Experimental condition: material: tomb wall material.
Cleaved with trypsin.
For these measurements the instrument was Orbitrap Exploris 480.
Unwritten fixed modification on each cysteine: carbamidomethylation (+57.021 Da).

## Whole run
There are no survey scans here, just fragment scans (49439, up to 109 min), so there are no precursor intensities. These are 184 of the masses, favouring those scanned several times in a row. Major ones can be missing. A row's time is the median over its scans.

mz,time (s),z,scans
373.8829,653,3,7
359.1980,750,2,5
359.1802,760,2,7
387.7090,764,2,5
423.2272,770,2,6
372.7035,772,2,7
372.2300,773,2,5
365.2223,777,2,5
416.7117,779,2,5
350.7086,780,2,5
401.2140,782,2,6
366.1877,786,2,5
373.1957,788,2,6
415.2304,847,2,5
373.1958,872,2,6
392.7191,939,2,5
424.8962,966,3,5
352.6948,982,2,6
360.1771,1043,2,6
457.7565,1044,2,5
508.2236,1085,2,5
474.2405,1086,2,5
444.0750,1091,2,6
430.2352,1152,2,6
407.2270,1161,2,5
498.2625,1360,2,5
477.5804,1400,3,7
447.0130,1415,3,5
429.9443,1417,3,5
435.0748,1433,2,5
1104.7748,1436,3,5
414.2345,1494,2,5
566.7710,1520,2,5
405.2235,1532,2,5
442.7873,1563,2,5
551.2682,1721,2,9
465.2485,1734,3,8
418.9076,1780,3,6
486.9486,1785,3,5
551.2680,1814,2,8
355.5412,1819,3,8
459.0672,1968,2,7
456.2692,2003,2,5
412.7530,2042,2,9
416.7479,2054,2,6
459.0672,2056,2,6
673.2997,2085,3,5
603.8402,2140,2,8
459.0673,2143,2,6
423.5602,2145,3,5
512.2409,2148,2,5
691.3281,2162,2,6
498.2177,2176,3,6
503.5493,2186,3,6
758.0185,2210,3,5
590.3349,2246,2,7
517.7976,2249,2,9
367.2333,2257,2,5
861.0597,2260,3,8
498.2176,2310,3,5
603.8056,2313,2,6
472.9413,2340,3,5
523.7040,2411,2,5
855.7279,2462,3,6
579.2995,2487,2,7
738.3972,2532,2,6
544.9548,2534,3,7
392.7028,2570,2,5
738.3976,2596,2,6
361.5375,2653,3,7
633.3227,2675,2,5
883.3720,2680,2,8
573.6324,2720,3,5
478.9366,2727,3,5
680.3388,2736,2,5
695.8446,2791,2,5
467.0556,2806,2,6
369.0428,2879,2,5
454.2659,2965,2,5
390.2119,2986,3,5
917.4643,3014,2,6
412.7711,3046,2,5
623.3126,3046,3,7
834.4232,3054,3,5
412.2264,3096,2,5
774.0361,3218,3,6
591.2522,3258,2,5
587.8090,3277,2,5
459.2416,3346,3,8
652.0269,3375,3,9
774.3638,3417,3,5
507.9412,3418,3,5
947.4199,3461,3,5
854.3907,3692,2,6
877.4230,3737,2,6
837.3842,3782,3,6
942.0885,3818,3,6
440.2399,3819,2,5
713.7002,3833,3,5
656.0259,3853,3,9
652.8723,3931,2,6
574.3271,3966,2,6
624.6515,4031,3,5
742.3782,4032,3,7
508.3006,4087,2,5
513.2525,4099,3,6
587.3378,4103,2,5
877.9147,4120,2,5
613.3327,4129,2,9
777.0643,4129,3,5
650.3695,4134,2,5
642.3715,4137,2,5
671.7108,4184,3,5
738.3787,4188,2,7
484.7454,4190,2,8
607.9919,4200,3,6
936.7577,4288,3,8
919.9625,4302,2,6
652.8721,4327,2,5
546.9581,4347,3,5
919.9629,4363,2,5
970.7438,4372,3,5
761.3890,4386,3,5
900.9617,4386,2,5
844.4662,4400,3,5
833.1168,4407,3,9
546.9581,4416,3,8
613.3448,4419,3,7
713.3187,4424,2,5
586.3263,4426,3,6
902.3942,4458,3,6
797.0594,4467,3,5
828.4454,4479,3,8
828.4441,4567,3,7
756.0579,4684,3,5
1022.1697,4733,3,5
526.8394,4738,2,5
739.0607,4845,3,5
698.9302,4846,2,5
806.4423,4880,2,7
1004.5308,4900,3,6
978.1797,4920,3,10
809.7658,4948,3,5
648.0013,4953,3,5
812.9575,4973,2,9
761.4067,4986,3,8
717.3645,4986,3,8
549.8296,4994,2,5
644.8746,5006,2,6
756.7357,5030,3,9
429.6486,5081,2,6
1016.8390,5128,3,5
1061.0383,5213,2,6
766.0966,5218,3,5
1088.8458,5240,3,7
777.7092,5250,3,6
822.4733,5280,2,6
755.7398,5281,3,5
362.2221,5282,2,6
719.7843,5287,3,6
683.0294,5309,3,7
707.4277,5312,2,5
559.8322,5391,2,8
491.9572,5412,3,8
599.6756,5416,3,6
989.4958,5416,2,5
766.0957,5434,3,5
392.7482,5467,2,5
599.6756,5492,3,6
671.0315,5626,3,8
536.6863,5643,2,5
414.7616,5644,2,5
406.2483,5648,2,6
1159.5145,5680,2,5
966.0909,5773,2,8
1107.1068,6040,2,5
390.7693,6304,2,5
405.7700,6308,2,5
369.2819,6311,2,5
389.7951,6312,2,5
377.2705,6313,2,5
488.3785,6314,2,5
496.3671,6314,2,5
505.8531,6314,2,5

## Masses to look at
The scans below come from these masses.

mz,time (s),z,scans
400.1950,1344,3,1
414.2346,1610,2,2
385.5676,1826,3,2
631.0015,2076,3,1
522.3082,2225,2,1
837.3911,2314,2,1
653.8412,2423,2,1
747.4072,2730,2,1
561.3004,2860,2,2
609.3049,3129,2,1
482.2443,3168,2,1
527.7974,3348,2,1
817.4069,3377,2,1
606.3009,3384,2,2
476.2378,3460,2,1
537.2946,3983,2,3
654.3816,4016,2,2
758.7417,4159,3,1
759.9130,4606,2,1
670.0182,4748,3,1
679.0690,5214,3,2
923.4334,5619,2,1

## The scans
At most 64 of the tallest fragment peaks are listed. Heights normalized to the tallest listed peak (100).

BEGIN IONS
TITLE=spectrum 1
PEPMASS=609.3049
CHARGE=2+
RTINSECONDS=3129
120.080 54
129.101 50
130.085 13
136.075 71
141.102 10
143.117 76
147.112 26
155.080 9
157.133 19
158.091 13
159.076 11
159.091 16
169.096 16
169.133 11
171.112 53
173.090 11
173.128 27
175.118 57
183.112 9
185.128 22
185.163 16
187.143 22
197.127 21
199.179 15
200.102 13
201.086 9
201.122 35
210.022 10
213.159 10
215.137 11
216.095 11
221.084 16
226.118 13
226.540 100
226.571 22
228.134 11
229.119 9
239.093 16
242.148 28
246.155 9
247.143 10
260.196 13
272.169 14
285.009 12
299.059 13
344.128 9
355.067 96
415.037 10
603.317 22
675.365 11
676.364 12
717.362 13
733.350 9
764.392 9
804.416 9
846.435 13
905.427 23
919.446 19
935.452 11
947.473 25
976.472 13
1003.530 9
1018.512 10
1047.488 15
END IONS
Interpreted peaks: 147.11 = y1+ | 260.20 = y2+ | 603.32 = y5+ | 717.36 = y6+ | 905.43 = y8+ | 976.47 = y9+ | 1047.49 = y10+ | 171.11 = b2+ | 242.15 = b3+ | 129.10 = y1-H2O+ | 130.09 = y1-NH3+ | 143.12 = a2+ | 200.10 = int. AAG | 344.13 = int. PMD
What it could be:
#1 AVAAGMNPMDLK 0.95

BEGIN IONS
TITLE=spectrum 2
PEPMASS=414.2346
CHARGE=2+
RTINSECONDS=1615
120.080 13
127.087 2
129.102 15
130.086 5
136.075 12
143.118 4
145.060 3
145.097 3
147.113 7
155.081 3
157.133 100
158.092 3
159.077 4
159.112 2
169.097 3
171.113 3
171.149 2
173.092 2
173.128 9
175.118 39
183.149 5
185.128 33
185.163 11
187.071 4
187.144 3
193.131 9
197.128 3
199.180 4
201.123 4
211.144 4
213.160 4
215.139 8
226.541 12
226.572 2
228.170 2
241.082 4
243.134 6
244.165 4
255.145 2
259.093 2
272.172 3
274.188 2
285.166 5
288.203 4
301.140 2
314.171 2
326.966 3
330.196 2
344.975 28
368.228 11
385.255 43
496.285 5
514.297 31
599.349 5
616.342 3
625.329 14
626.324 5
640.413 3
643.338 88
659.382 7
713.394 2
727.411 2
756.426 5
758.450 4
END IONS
Interpreted peaks: 175.12 = y1+ | 288.20 = y2+ | 385.26 = y3+ | 514.30 = y4+ | 643.34 = y5+ | 756.43 = y6+ | 185.13 = b2+ | 314.17 = b3+ | 158.09 = y1-NH3+ | 368.23 = y3-NH3+ | 496.29 = y4-H2O+ | 625.33 = y5-H2O+ | 157.13 = a2+ | 183.15 = int. PL-CO | 211.14 = int. PL | 215.14 = int. IE-CO | 241.08 = int. EE-H2O | 243.13 = int. IE | 259.09 = int. EE
What it could be:
#1 AIEEPLR 0.90

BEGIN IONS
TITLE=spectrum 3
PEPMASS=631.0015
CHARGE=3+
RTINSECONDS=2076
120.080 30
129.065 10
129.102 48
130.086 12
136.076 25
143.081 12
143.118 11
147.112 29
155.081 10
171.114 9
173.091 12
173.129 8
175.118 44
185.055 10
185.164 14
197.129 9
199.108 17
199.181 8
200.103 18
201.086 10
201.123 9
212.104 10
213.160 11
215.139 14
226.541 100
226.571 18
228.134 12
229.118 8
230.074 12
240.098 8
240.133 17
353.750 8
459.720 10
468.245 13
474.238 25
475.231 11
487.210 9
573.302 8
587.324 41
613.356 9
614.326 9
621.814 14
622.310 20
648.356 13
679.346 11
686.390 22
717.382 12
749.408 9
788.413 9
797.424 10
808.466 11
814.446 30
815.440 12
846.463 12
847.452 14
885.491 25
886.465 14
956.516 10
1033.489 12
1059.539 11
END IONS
Interpreted peaks: 175.12 = y1+ | 474.24 = y4+ | 587.32 = y5+ | 686.39 = y6+ | 814.45 = y7+ | 885.49 = y8+ | 956.52 = y9+ | 749.41 = y14++ | 679.35 = b6+ | 468.25 = b8++ | 797.42 = y7-NH3+ | 648.36 = y12-H2O++ | 459.72 = b8-NH3++ | 1059.54 = b10-H2O+
What it could be:
#1 QHQALTQQAAQVIGNQR 0.99

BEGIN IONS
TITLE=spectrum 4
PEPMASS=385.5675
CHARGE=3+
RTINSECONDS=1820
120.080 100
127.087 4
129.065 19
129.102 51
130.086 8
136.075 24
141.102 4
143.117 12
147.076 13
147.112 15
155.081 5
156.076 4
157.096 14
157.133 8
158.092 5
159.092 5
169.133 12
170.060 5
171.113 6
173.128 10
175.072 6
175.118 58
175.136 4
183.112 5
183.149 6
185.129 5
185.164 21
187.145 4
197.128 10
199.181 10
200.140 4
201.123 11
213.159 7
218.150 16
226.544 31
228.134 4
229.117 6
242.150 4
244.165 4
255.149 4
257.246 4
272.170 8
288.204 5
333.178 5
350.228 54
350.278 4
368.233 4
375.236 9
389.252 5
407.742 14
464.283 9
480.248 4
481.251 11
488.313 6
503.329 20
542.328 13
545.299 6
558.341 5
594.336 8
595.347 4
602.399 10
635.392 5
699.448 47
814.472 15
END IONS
Interpreted peaks: 175.12 = y1+ | 375.24 = y3+ | 503.33 = y4+ | 602.40 = y5+ | 699.45 = y6+ | 350.23 = y6++ | 814.47 = y7+ | 407.74 = y7++ | 464.28 = y8++ | 542.33 = y10++ | 129.07 = b2+ | 228.13 = b3+ | 158.09 = y1-NH3+ | 200.14 = a3+
What it could be:
#1 AGVIDPVKVTR 0.99

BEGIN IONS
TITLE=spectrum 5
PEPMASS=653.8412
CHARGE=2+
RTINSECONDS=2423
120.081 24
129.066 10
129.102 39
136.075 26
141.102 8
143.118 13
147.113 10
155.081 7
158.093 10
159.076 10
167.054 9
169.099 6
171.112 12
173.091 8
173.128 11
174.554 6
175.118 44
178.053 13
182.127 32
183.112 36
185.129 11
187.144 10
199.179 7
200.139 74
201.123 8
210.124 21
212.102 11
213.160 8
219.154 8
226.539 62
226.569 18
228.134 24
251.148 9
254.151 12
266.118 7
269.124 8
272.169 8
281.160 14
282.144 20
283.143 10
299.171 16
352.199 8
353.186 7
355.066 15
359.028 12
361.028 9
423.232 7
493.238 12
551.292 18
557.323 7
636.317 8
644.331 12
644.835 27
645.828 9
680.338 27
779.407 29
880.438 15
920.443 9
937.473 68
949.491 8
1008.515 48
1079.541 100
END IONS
Interpreted peaks: 175.12 = y1+ | 423.23 = y3+ | 551.29 = y4+ | 680.34 = y5+ | 779.41 = y6+ | 880.44 = y7+ | 937.47 = y8+ | 1008.52 = y9+ | 1079.54 = y10+ | 228.13 = b2+ | 299.17 = b3+ | 158.09 = y1-NH3+ | 920.44 = y8-NH3+ | 210.12 = b2-H2O+ | 281.16 = b3-H2O+ | 282.14 = b3-NH3+ | 352.20 = b4-H2O+ | 353.19 = b4-NH3+ | 200.14 = a2+ | 644.84 = precursor-H2O++ | 129.07 = int. AG | 143.12 = int. VA-CO | 159.08 = int. GT | 171.11 = int. VA | 173.13 = int. TV-CO | 183.11 = int. TV-H2O | 201.12 = int. TV | 120.08 = imm F
What it could be:
#1 QVAAGTVEQFTR 0.99

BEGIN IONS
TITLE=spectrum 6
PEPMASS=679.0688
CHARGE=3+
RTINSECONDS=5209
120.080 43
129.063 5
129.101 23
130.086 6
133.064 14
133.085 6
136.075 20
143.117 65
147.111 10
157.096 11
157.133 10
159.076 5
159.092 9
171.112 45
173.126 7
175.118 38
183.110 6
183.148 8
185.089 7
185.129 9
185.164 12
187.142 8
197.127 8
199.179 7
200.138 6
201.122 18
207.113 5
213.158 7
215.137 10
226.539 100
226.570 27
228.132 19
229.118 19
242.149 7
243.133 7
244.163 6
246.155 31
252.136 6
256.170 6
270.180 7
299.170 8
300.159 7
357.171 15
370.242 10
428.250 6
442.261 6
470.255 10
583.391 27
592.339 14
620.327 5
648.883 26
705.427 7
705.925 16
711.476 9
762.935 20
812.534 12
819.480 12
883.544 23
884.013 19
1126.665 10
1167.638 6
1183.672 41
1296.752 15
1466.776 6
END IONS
Interpreted peaks: 175.12 = y1+ | 583.39 = y5+ | 711.48 = y6+ | 812.53 = y7+ | 1126.67 = y10+ | 1183.67 = y11+ | 592.34 = y11++ | 1296.75 = y12+ | 648.88 = y12++ | 705.43 = y13++ | 762.94 = y14++ | 819.48 = y15++ | 171.11 = b2+ | 270.18 = b3+ | 143.12 = a2+ | 228.13 = int. VGA | 242.15 = int. GAL
What it could be:
#1 GIVGALDILGNEATKPLVVR 0.99

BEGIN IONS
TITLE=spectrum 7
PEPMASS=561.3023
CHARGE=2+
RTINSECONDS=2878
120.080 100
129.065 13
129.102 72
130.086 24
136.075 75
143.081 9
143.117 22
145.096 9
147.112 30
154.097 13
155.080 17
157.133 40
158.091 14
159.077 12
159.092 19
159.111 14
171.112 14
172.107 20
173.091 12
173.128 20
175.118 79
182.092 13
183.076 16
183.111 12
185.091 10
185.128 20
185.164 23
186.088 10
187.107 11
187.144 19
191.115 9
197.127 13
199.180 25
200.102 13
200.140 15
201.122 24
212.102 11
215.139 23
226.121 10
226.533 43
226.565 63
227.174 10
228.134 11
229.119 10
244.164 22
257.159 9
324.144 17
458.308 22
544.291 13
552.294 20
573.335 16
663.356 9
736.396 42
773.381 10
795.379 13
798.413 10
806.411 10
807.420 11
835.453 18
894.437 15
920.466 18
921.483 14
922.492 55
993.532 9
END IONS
Interpreted peaks: 175.12 = y1+ | 458.31 = y4+ | 573.34 = y5+ | 736.40 = y6+ | 835.45 = y7+ | 922.49 = y8+ | 993.53 = y9+ | 200.10 = b2+ | 158.09 = y1-NH3+ | 182.09 = b2-H2O+ | 183.08 = b2-NH3+ | 172.11 = a2+ | 552.29 = precursor-H2O++ | 136.08 = imm Y
What it could be:
#1 QASVYDVALR 0.99

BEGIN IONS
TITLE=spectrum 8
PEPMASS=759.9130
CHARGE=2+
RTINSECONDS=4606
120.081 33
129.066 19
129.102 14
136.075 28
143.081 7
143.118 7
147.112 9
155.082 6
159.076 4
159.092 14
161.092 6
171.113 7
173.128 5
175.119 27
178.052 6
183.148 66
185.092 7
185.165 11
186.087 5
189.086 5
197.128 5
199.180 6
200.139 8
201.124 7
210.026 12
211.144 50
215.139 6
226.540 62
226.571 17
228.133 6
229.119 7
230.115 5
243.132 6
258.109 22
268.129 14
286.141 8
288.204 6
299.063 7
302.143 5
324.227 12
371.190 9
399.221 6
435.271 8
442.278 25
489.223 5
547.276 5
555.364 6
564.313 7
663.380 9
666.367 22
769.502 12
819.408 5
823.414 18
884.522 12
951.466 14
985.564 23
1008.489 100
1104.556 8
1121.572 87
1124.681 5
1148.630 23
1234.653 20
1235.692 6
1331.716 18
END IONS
Interpreted peaks: 175.12 = y1+ | 442.28 = y4+ | 555.36 = y5+ | 769.50 = y7+ | 884.52 = y8+ | 985.56 = y9+ | 1148.63 = y10+ | 129.07 = b2+ | 258.11 = b3+ | 371.19 = b4+ | 230.12 = a3+ | 324.23 = int. LLP | 136.08 = imm Y
What it could be:
#1 GAELYTDTLLPAVR 0.99

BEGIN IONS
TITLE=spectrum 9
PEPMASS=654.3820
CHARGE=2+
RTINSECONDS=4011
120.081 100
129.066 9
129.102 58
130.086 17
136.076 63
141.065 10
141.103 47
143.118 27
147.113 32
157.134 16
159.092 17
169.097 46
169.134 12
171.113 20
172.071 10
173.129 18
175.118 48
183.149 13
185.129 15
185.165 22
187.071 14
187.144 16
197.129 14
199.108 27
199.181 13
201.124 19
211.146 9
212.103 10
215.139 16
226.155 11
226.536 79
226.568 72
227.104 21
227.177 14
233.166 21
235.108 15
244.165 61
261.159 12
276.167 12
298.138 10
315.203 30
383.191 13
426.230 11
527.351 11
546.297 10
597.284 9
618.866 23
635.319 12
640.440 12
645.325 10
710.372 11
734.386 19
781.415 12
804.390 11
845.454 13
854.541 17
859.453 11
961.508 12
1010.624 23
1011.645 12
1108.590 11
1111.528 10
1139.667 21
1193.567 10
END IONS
Interpreted peaks: 147.11 = y1+ | 244.17 = y2+ | 315.20 = y3+ | 527.35 = y5+ | 640.44 = y6+ | 854.54 = y8+ | 1010.62 = y10+ | 1139.67 = y11+ | 618.87 = y12++ | 169.10 = b2+ | 298.14 = b3+ | 781.42 = b8+ | 129.10 = y1-H2O+ | 130.09 = y1-NH3+ | 226.16 = y2-H2O+ | 141.10 = a2+ | 383.19 = int. PEGV | 597.28 = int. PEGVDV
What it could be:
#1 APEGVDVILVAPK 0.99

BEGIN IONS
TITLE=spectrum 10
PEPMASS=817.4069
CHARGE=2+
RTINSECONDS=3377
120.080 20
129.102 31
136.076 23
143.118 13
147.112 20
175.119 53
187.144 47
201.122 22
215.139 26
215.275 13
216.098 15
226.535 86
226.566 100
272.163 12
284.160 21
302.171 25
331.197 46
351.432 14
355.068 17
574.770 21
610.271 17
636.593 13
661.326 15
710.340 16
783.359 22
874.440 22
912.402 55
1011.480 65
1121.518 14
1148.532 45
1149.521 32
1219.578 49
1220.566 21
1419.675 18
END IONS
Interpreted peaks: 175.12 = y1+ | 783.36 = y6+ | 912.40 = y7+ | 1011.48 = y8+ | 1148.53 = y9+ | 574.77 = y9++ | 1219.58 = y10+ | 1419.68 = y12+ | 710.34 = y12++ | 215.14 = b2+ | 302.17 = b3+ | 284.16 = b3-H2O+ | 187.14 = a2+ | 201.12 = int. IS | 136.08 = imm Y
What it could be:
#1 TISIAHVEYQTESR 0.90

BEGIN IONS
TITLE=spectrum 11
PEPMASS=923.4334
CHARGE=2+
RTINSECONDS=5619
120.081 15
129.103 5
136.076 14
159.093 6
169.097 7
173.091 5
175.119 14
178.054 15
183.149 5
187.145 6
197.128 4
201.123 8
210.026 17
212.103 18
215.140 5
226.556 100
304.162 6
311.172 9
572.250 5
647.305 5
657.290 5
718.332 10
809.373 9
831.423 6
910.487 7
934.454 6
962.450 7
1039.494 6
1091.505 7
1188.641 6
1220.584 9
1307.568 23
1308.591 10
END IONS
Interpreted peaks: 175.12 = y1+ | 304.16 = y2+ | 647.31 = y5+ | 718.33 = y6+ | 831.42 = y7+ | 962.45 = y8+ | 1091.51 = y9+ | 1307.57 = y11+ | 809.37 = y14++ | 201.12 = a2+ | 311.17 = int. PNV
What it could be:
#1 DIPNVSEEMLADLDER 0.99

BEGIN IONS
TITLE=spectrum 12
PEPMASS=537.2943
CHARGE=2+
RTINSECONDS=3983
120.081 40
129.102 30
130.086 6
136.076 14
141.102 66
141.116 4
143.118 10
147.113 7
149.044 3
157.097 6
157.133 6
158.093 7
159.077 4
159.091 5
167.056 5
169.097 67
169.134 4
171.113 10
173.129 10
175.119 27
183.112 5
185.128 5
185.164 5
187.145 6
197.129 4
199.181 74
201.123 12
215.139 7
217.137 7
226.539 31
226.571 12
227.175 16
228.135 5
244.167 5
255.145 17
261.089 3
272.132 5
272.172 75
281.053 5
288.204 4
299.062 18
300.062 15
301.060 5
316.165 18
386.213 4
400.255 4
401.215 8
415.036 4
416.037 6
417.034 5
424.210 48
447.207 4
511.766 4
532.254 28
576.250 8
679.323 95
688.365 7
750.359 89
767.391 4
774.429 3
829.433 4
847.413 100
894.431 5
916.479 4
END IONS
Interpreted peaks: 175.12 = y1+ | 272.17 = y2+ | 401.22 = y3+ | 532.25 = y4+ | 679.32 = y5+ | 750.36 = y6+ | 847.41 = y7+ | 424.21 = y7++ | 227.18 = b2+ | 158.09 = y1-NH3+ | 255.15 = y2-NH3+ | 199.18 = a2+ | 141.10 = int. PA-CO | 169.10 = int. PA | 261.09 = int. ME | 316.17 = int. PAF | 447.21 = int. PAFM | 576.25 = int. PAFME | 120.08 = imm F
What it could be:
#1 LIPAFMEPR 0.99

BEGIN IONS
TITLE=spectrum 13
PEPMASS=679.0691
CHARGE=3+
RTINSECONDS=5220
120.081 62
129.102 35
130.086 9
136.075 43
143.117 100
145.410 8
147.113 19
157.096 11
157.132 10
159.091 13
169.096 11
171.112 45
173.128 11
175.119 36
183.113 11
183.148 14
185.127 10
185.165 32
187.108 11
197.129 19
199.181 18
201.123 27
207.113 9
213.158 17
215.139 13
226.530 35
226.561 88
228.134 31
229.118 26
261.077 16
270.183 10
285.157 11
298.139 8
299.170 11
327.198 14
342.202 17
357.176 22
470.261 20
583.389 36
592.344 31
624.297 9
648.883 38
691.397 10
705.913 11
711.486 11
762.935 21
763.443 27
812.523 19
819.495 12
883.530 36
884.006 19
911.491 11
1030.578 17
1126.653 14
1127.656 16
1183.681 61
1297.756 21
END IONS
Same precursor as scan 6 and at about the same time. The peaks in common include that scan's y6+, y7+, y10+, y11+, y11++, y12++, y14++ and y15++.
Interpreted peaks: 175.12 = y1+ | 583.39 = y5+ | 711.49 = y6+ | 812.52 = y7+ | 1126.65 = y10+ | 1183.68 = y11+ | 592.34 = y11++ | 648.88 = y12++ | 762.94 = y14++ | 819.50 = y15++ | 883.53 = y17++ | 171.11 = b2+ | 270.18 = b3+ | 327.20 = b4+ | 143.12 = a2+ | 228.13 = int. VGA | 285.16 = int. LGN | 342.20 = int. LDI | 357.18 = int. GALD | 763.44 = y14++ 13C | 1127.66 = y10+ 13C
What it could be:
#1 GIVGALDILGNEATKPLVVR 0.99

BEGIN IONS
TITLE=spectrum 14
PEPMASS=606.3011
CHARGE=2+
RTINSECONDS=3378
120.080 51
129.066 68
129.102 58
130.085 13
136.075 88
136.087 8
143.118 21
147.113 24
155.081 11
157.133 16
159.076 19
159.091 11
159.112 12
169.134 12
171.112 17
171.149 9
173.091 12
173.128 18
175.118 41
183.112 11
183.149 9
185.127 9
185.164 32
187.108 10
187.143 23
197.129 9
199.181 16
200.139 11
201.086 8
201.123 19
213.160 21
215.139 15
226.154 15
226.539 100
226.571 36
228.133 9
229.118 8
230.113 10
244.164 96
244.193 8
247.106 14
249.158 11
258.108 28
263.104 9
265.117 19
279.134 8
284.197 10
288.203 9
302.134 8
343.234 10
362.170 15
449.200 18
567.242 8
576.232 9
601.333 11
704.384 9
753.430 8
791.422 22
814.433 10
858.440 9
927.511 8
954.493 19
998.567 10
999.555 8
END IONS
Interpreted peaks: 147.11 = y1+ | 244.16 = y2+ | 343.23 = y3+ | 791.42 = y7+ | 954.49 = y8+ | 129.07 = b2+ | 258.11 = b3+ | 129.10 = y1-H2O+ | 130.09 = y1-NH3+ | 226.15 = y2-H2O+ | 230.11 = a3+ | 302.13 = int. SVD | 362.17 = int. VDF | 449.20 = int. SVDF | 120.08 = imm F | 136.08 = imm Y
What it could be:
#1 GAEYSVDFVPK 0.99

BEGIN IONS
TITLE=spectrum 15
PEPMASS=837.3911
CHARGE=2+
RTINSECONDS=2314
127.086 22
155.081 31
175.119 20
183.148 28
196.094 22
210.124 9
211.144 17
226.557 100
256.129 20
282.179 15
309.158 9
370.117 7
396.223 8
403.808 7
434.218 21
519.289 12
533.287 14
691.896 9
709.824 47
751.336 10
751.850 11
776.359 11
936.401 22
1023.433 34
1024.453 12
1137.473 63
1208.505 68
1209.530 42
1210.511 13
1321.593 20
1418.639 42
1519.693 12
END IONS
Interpreted peaks: 175.12 = y1+ | 434.22 = y3+ | 533.29 = y4+ | 776.36 = y6+ | 936.40 = y7+ | 1023.43 = y8+ | 1137.47 = y9+ | 1208.51 = y10+ | 1321.59 = y11+ | 1418.64 = y12+ | 709.82 = y12++ | 1519.69 = y13+ | 155.08 = b2+ | 256.13 = b3+ | 751.34 = y13-H2O++ | 751.85 = y13-NH3++ | 519.29 = b6-H2O+ | 127.09 = a2+ | 183.15 = int. PL-CO | 211.14 = int. PL | 282.18 = int. PLA | 396.22 = int. PLAN
What it could be:
#1 GPTPLANSCNEVCVR 0.99

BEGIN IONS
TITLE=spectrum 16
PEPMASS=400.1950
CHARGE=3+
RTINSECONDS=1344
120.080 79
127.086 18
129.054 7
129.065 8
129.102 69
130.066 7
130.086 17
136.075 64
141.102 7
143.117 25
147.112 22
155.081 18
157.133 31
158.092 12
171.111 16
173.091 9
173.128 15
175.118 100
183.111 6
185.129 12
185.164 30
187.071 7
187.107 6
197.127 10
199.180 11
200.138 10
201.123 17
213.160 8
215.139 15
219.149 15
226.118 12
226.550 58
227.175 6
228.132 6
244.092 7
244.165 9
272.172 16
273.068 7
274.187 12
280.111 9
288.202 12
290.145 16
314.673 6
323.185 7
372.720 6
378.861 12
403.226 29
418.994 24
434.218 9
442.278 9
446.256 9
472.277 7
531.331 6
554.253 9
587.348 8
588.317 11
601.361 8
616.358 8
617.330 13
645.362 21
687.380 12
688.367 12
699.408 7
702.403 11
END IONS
Interpreted peaks: 175.12 = y1+ | 290.15 = y2+ | 403.23 = y3+ | 531.33 = y4+ | 645.36 = y5+ | 323.19 = y5++ | 372.72 = y6++ | 446.26 = y7++ | 158.09 = y1-NH3+ | 314.67 = y5-NH3++ | 378.86 = precursor-CH4SO+++ | 120.08 = imm F
What it could be:
#1 M[+15.9949]CFVNKLDR 0.99

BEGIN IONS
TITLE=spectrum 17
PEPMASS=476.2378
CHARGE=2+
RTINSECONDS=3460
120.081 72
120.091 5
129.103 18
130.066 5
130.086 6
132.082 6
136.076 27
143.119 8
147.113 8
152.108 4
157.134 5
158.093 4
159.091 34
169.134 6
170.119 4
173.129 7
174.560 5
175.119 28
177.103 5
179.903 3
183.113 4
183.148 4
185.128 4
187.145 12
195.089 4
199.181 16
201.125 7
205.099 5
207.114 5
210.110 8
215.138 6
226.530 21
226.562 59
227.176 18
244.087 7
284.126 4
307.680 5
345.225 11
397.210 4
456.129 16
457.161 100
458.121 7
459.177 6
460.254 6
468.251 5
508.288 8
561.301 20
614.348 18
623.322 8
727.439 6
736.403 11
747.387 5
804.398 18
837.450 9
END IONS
Interpreted peaks: 175.12 = y1+ | 345.23 = y3+ | 460.25 = y4+ | 561.30 = y5+ | 747.39 = y6+ | 804.40 = y7+ | 205.10 = b2+ | 158.09 = y1-NH3+ | 177.10 = a2+ | 120.08 = imm F | 159.09 = imm W
What it could be:
#1 FGWTDVAR 0.99

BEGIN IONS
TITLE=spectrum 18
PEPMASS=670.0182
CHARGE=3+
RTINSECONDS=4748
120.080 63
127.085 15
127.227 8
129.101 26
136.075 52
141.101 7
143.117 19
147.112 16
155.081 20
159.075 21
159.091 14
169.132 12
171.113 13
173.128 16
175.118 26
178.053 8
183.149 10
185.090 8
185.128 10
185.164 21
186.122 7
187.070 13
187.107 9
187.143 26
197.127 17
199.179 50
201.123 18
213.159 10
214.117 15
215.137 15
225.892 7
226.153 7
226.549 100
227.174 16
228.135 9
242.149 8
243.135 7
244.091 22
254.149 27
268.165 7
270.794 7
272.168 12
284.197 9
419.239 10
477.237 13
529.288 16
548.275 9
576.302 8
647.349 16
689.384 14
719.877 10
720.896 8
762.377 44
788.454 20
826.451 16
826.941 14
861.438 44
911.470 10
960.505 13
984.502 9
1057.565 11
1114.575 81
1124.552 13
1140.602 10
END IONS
Interpreted peaks: 175.12 = y1+ | 477.24 = y5+ | 576.30 = y6+ | 689.38 = y7+ | 788.45 = y8+ | 719.88 = y14++ | 826.45 = y16++ | 911.47 = y18++ | 187.07 = b2+ | 244.09 = b3+ | 159.08 = a2+
What it could be:
#1 DAGINVADIDHVVLVGGSTR 0.90

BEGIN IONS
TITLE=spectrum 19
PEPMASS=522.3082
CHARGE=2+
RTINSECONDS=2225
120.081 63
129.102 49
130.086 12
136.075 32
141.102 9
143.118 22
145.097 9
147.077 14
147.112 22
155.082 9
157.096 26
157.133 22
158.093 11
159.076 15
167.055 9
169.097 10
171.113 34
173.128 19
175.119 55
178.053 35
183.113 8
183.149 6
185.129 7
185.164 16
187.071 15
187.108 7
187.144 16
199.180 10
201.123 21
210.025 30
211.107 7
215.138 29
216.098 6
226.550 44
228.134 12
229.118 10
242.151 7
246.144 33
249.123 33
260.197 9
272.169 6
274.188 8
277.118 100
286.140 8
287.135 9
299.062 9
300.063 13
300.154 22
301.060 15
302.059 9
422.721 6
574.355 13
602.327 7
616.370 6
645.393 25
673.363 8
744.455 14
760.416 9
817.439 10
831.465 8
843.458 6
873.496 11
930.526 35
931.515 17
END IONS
Interpreted peaks: 147.11 = y1+ | 260.20 = y2+ | 574.36 = y6+ | 645.39 = y7+ | 744.46 = y8+ | 873.50 = y9+ | 930.53 = y10+ | 171.11 = b2+ | 300.15 = b3+ | 129.10 = y1-H2O+ | 130.09 = y1-NH3+ | 143.12 = a2+
What it could be:
#1 IGEVASGAVLK 0.99

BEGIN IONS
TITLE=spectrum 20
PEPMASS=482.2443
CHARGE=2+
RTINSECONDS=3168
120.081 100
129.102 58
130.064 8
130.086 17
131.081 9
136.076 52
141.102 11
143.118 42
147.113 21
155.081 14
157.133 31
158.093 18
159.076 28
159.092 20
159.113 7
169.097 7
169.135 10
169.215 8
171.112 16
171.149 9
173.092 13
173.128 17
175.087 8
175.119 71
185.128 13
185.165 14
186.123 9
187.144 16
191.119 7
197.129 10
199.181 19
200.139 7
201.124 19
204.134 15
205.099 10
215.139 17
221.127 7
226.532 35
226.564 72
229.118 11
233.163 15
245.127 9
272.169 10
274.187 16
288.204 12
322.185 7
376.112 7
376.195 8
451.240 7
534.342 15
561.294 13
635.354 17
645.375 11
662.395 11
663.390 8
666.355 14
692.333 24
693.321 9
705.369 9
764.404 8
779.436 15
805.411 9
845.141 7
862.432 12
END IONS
Interpreted peaks: 147.11 = y1+ | 204.13 = y2+ | 561.29 = y5+ | 692.33 = y6+ | 805.41 = y7+ | 862.43 = y8+ | 159.08 = b2+ | 129.10 = y1-H2O+ | 130.09 = y1-NH3+ | 186.12 = y2-H2O+ | 131.08 = a2+
What it could be:
#1 TGLMDELGK 0.90

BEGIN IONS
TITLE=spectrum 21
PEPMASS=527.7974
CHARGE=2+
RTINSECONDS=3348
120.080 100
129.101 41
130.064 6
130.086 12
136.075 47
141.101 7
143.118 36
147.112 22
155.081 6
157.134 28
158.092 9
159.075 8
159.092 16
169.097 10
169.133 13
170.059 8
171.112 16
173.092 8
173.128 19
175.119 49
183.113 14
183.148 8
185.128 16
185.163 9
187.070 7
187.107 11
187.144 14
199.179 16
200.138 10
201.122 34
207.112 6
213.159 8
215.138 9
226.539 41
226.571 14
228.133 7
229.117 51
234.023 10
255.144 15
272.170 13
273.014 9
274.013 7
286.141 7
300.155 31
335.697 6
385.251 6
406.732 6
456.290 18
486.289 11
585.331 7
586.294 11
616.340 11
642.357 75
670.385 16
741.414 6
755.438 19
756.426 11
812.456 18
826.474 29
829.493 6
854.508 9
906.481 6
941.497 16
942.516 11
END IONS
Interpreted peaks: 175.12 = y1+ | 272.17 = y2+ | 385.25 = y3+ | 456.29 = y4+ | 585.33 = y5+ | 642.36 = y6+ | 755.44 = y7+ | 826.47 = y8+ | 941.50 = y9+ | 229.12 = b2+ | 300.16 = b3+ | 158.09 = y1-NH3+ | 255.14 = y2-NH3+ | 201.12 = a2+
What it could be:
#1 LDALGEALPR 0.99

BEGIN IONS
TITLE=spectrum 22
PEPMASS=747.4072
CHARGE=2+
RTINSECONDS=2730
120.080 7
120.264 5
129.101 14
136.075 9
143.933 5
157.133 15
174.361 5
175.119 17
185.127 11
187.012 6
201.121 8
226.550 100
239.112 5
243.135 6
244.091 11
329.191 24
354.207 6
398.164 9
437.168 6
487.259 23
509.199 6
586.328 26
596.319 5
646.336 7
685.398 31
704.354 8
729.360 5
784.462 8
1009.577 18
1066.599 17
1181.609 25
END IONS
Interpreted peaks: 175.12 = y1+ | 329.19 = y3+ | 487.26 = y5+ | 586.33 = y6+ | 685.40 = y7+ | 784.46 = y8+ | 1009.58 = y10+ | 1066.60 = y11+ | 1181.61 = y12+ | 185.13 = b2+ | 646.34 = y13-H2O++ | 157.13 = a2+ | 244.09 = int. QD | 398.16 = int. QDGP
What it could be:
#1 ALQDGPQVVVGTPGR 0.99

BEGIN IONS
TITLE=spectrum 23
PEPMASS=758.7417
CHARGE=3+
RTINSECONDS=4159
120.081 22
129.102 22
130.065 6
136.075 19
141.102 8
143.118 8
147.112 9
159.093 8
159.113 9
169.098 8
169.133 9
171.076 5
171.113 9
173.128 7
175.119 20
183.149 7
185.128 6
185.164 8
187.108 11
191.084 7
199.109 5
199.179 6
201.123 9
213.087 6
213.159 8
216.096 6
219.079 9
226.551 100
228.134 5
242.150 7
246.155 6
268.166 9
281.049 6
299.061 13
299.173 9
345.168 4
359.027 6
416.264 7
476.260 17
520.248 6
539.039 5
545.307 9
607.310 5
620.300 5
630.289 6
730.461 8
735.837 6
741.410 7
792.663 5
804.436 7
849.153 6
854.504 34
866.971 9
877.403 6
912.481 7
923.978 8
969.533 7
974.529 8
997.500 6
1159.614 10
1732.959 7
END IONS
Interpreted peaks: 175.12 = y1+ | 246.16 = y2+ | 416.26 = y4+ | 545.31 = y5+ | 854.50 = y8+ | 969.53 = y9+ | 866.97 = y16++ | 923.98 = y17++ | 187.11 = b2+ | 476.26 = y9-H2O++ | 169.10 = b2-H2O+ | 268.17 = b3-H2O+ | 159.11 = a2+ | 242.15 = int. VAA
What it could be:
#1 VSVAANPSHLETVDPVLEGIAR 0.90

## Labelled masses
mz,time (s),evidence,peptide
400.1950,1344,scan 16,M[+15.9949]CFVNKLDR
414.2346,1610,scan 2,AIEEPLR
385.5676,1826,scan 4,AGVIDPVKVTR
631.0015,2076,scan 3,QHQALTQQAAQVIGNQR
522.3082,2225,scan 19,IGEVASGAVLK
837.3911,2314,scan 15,GPTPLANSCNEVCVR
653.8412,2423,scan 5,QVAAGTVEQFTR
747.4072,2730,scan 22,ALQDGPQVVVGTPGR
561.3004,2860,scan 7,QASVYDVALR
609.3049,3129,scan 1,AVAAGMNPMDLK
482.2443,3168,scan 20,TGLMDELGK
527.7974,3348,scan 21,LDALGEALPR
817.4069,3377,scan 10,TISIAHVEYQTESR
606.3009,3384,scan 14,GAEYSVDFVPK
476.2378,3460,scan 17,FGWTDVAR
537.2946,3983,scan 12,LIPAFMEPR
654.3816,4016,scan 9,APEGVDVILVAPK
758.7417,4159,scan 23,VSVAANPSHLETVDPVLEGIAR
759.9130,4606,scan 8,GAELYTDTLLPAVR
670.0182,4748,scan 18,DAGINVADIDHVVLVGGSTR
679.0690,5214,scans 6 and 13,GIVGALDILGNEATKPLVVR
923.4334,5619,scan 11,DIPNVSEEMLADLDER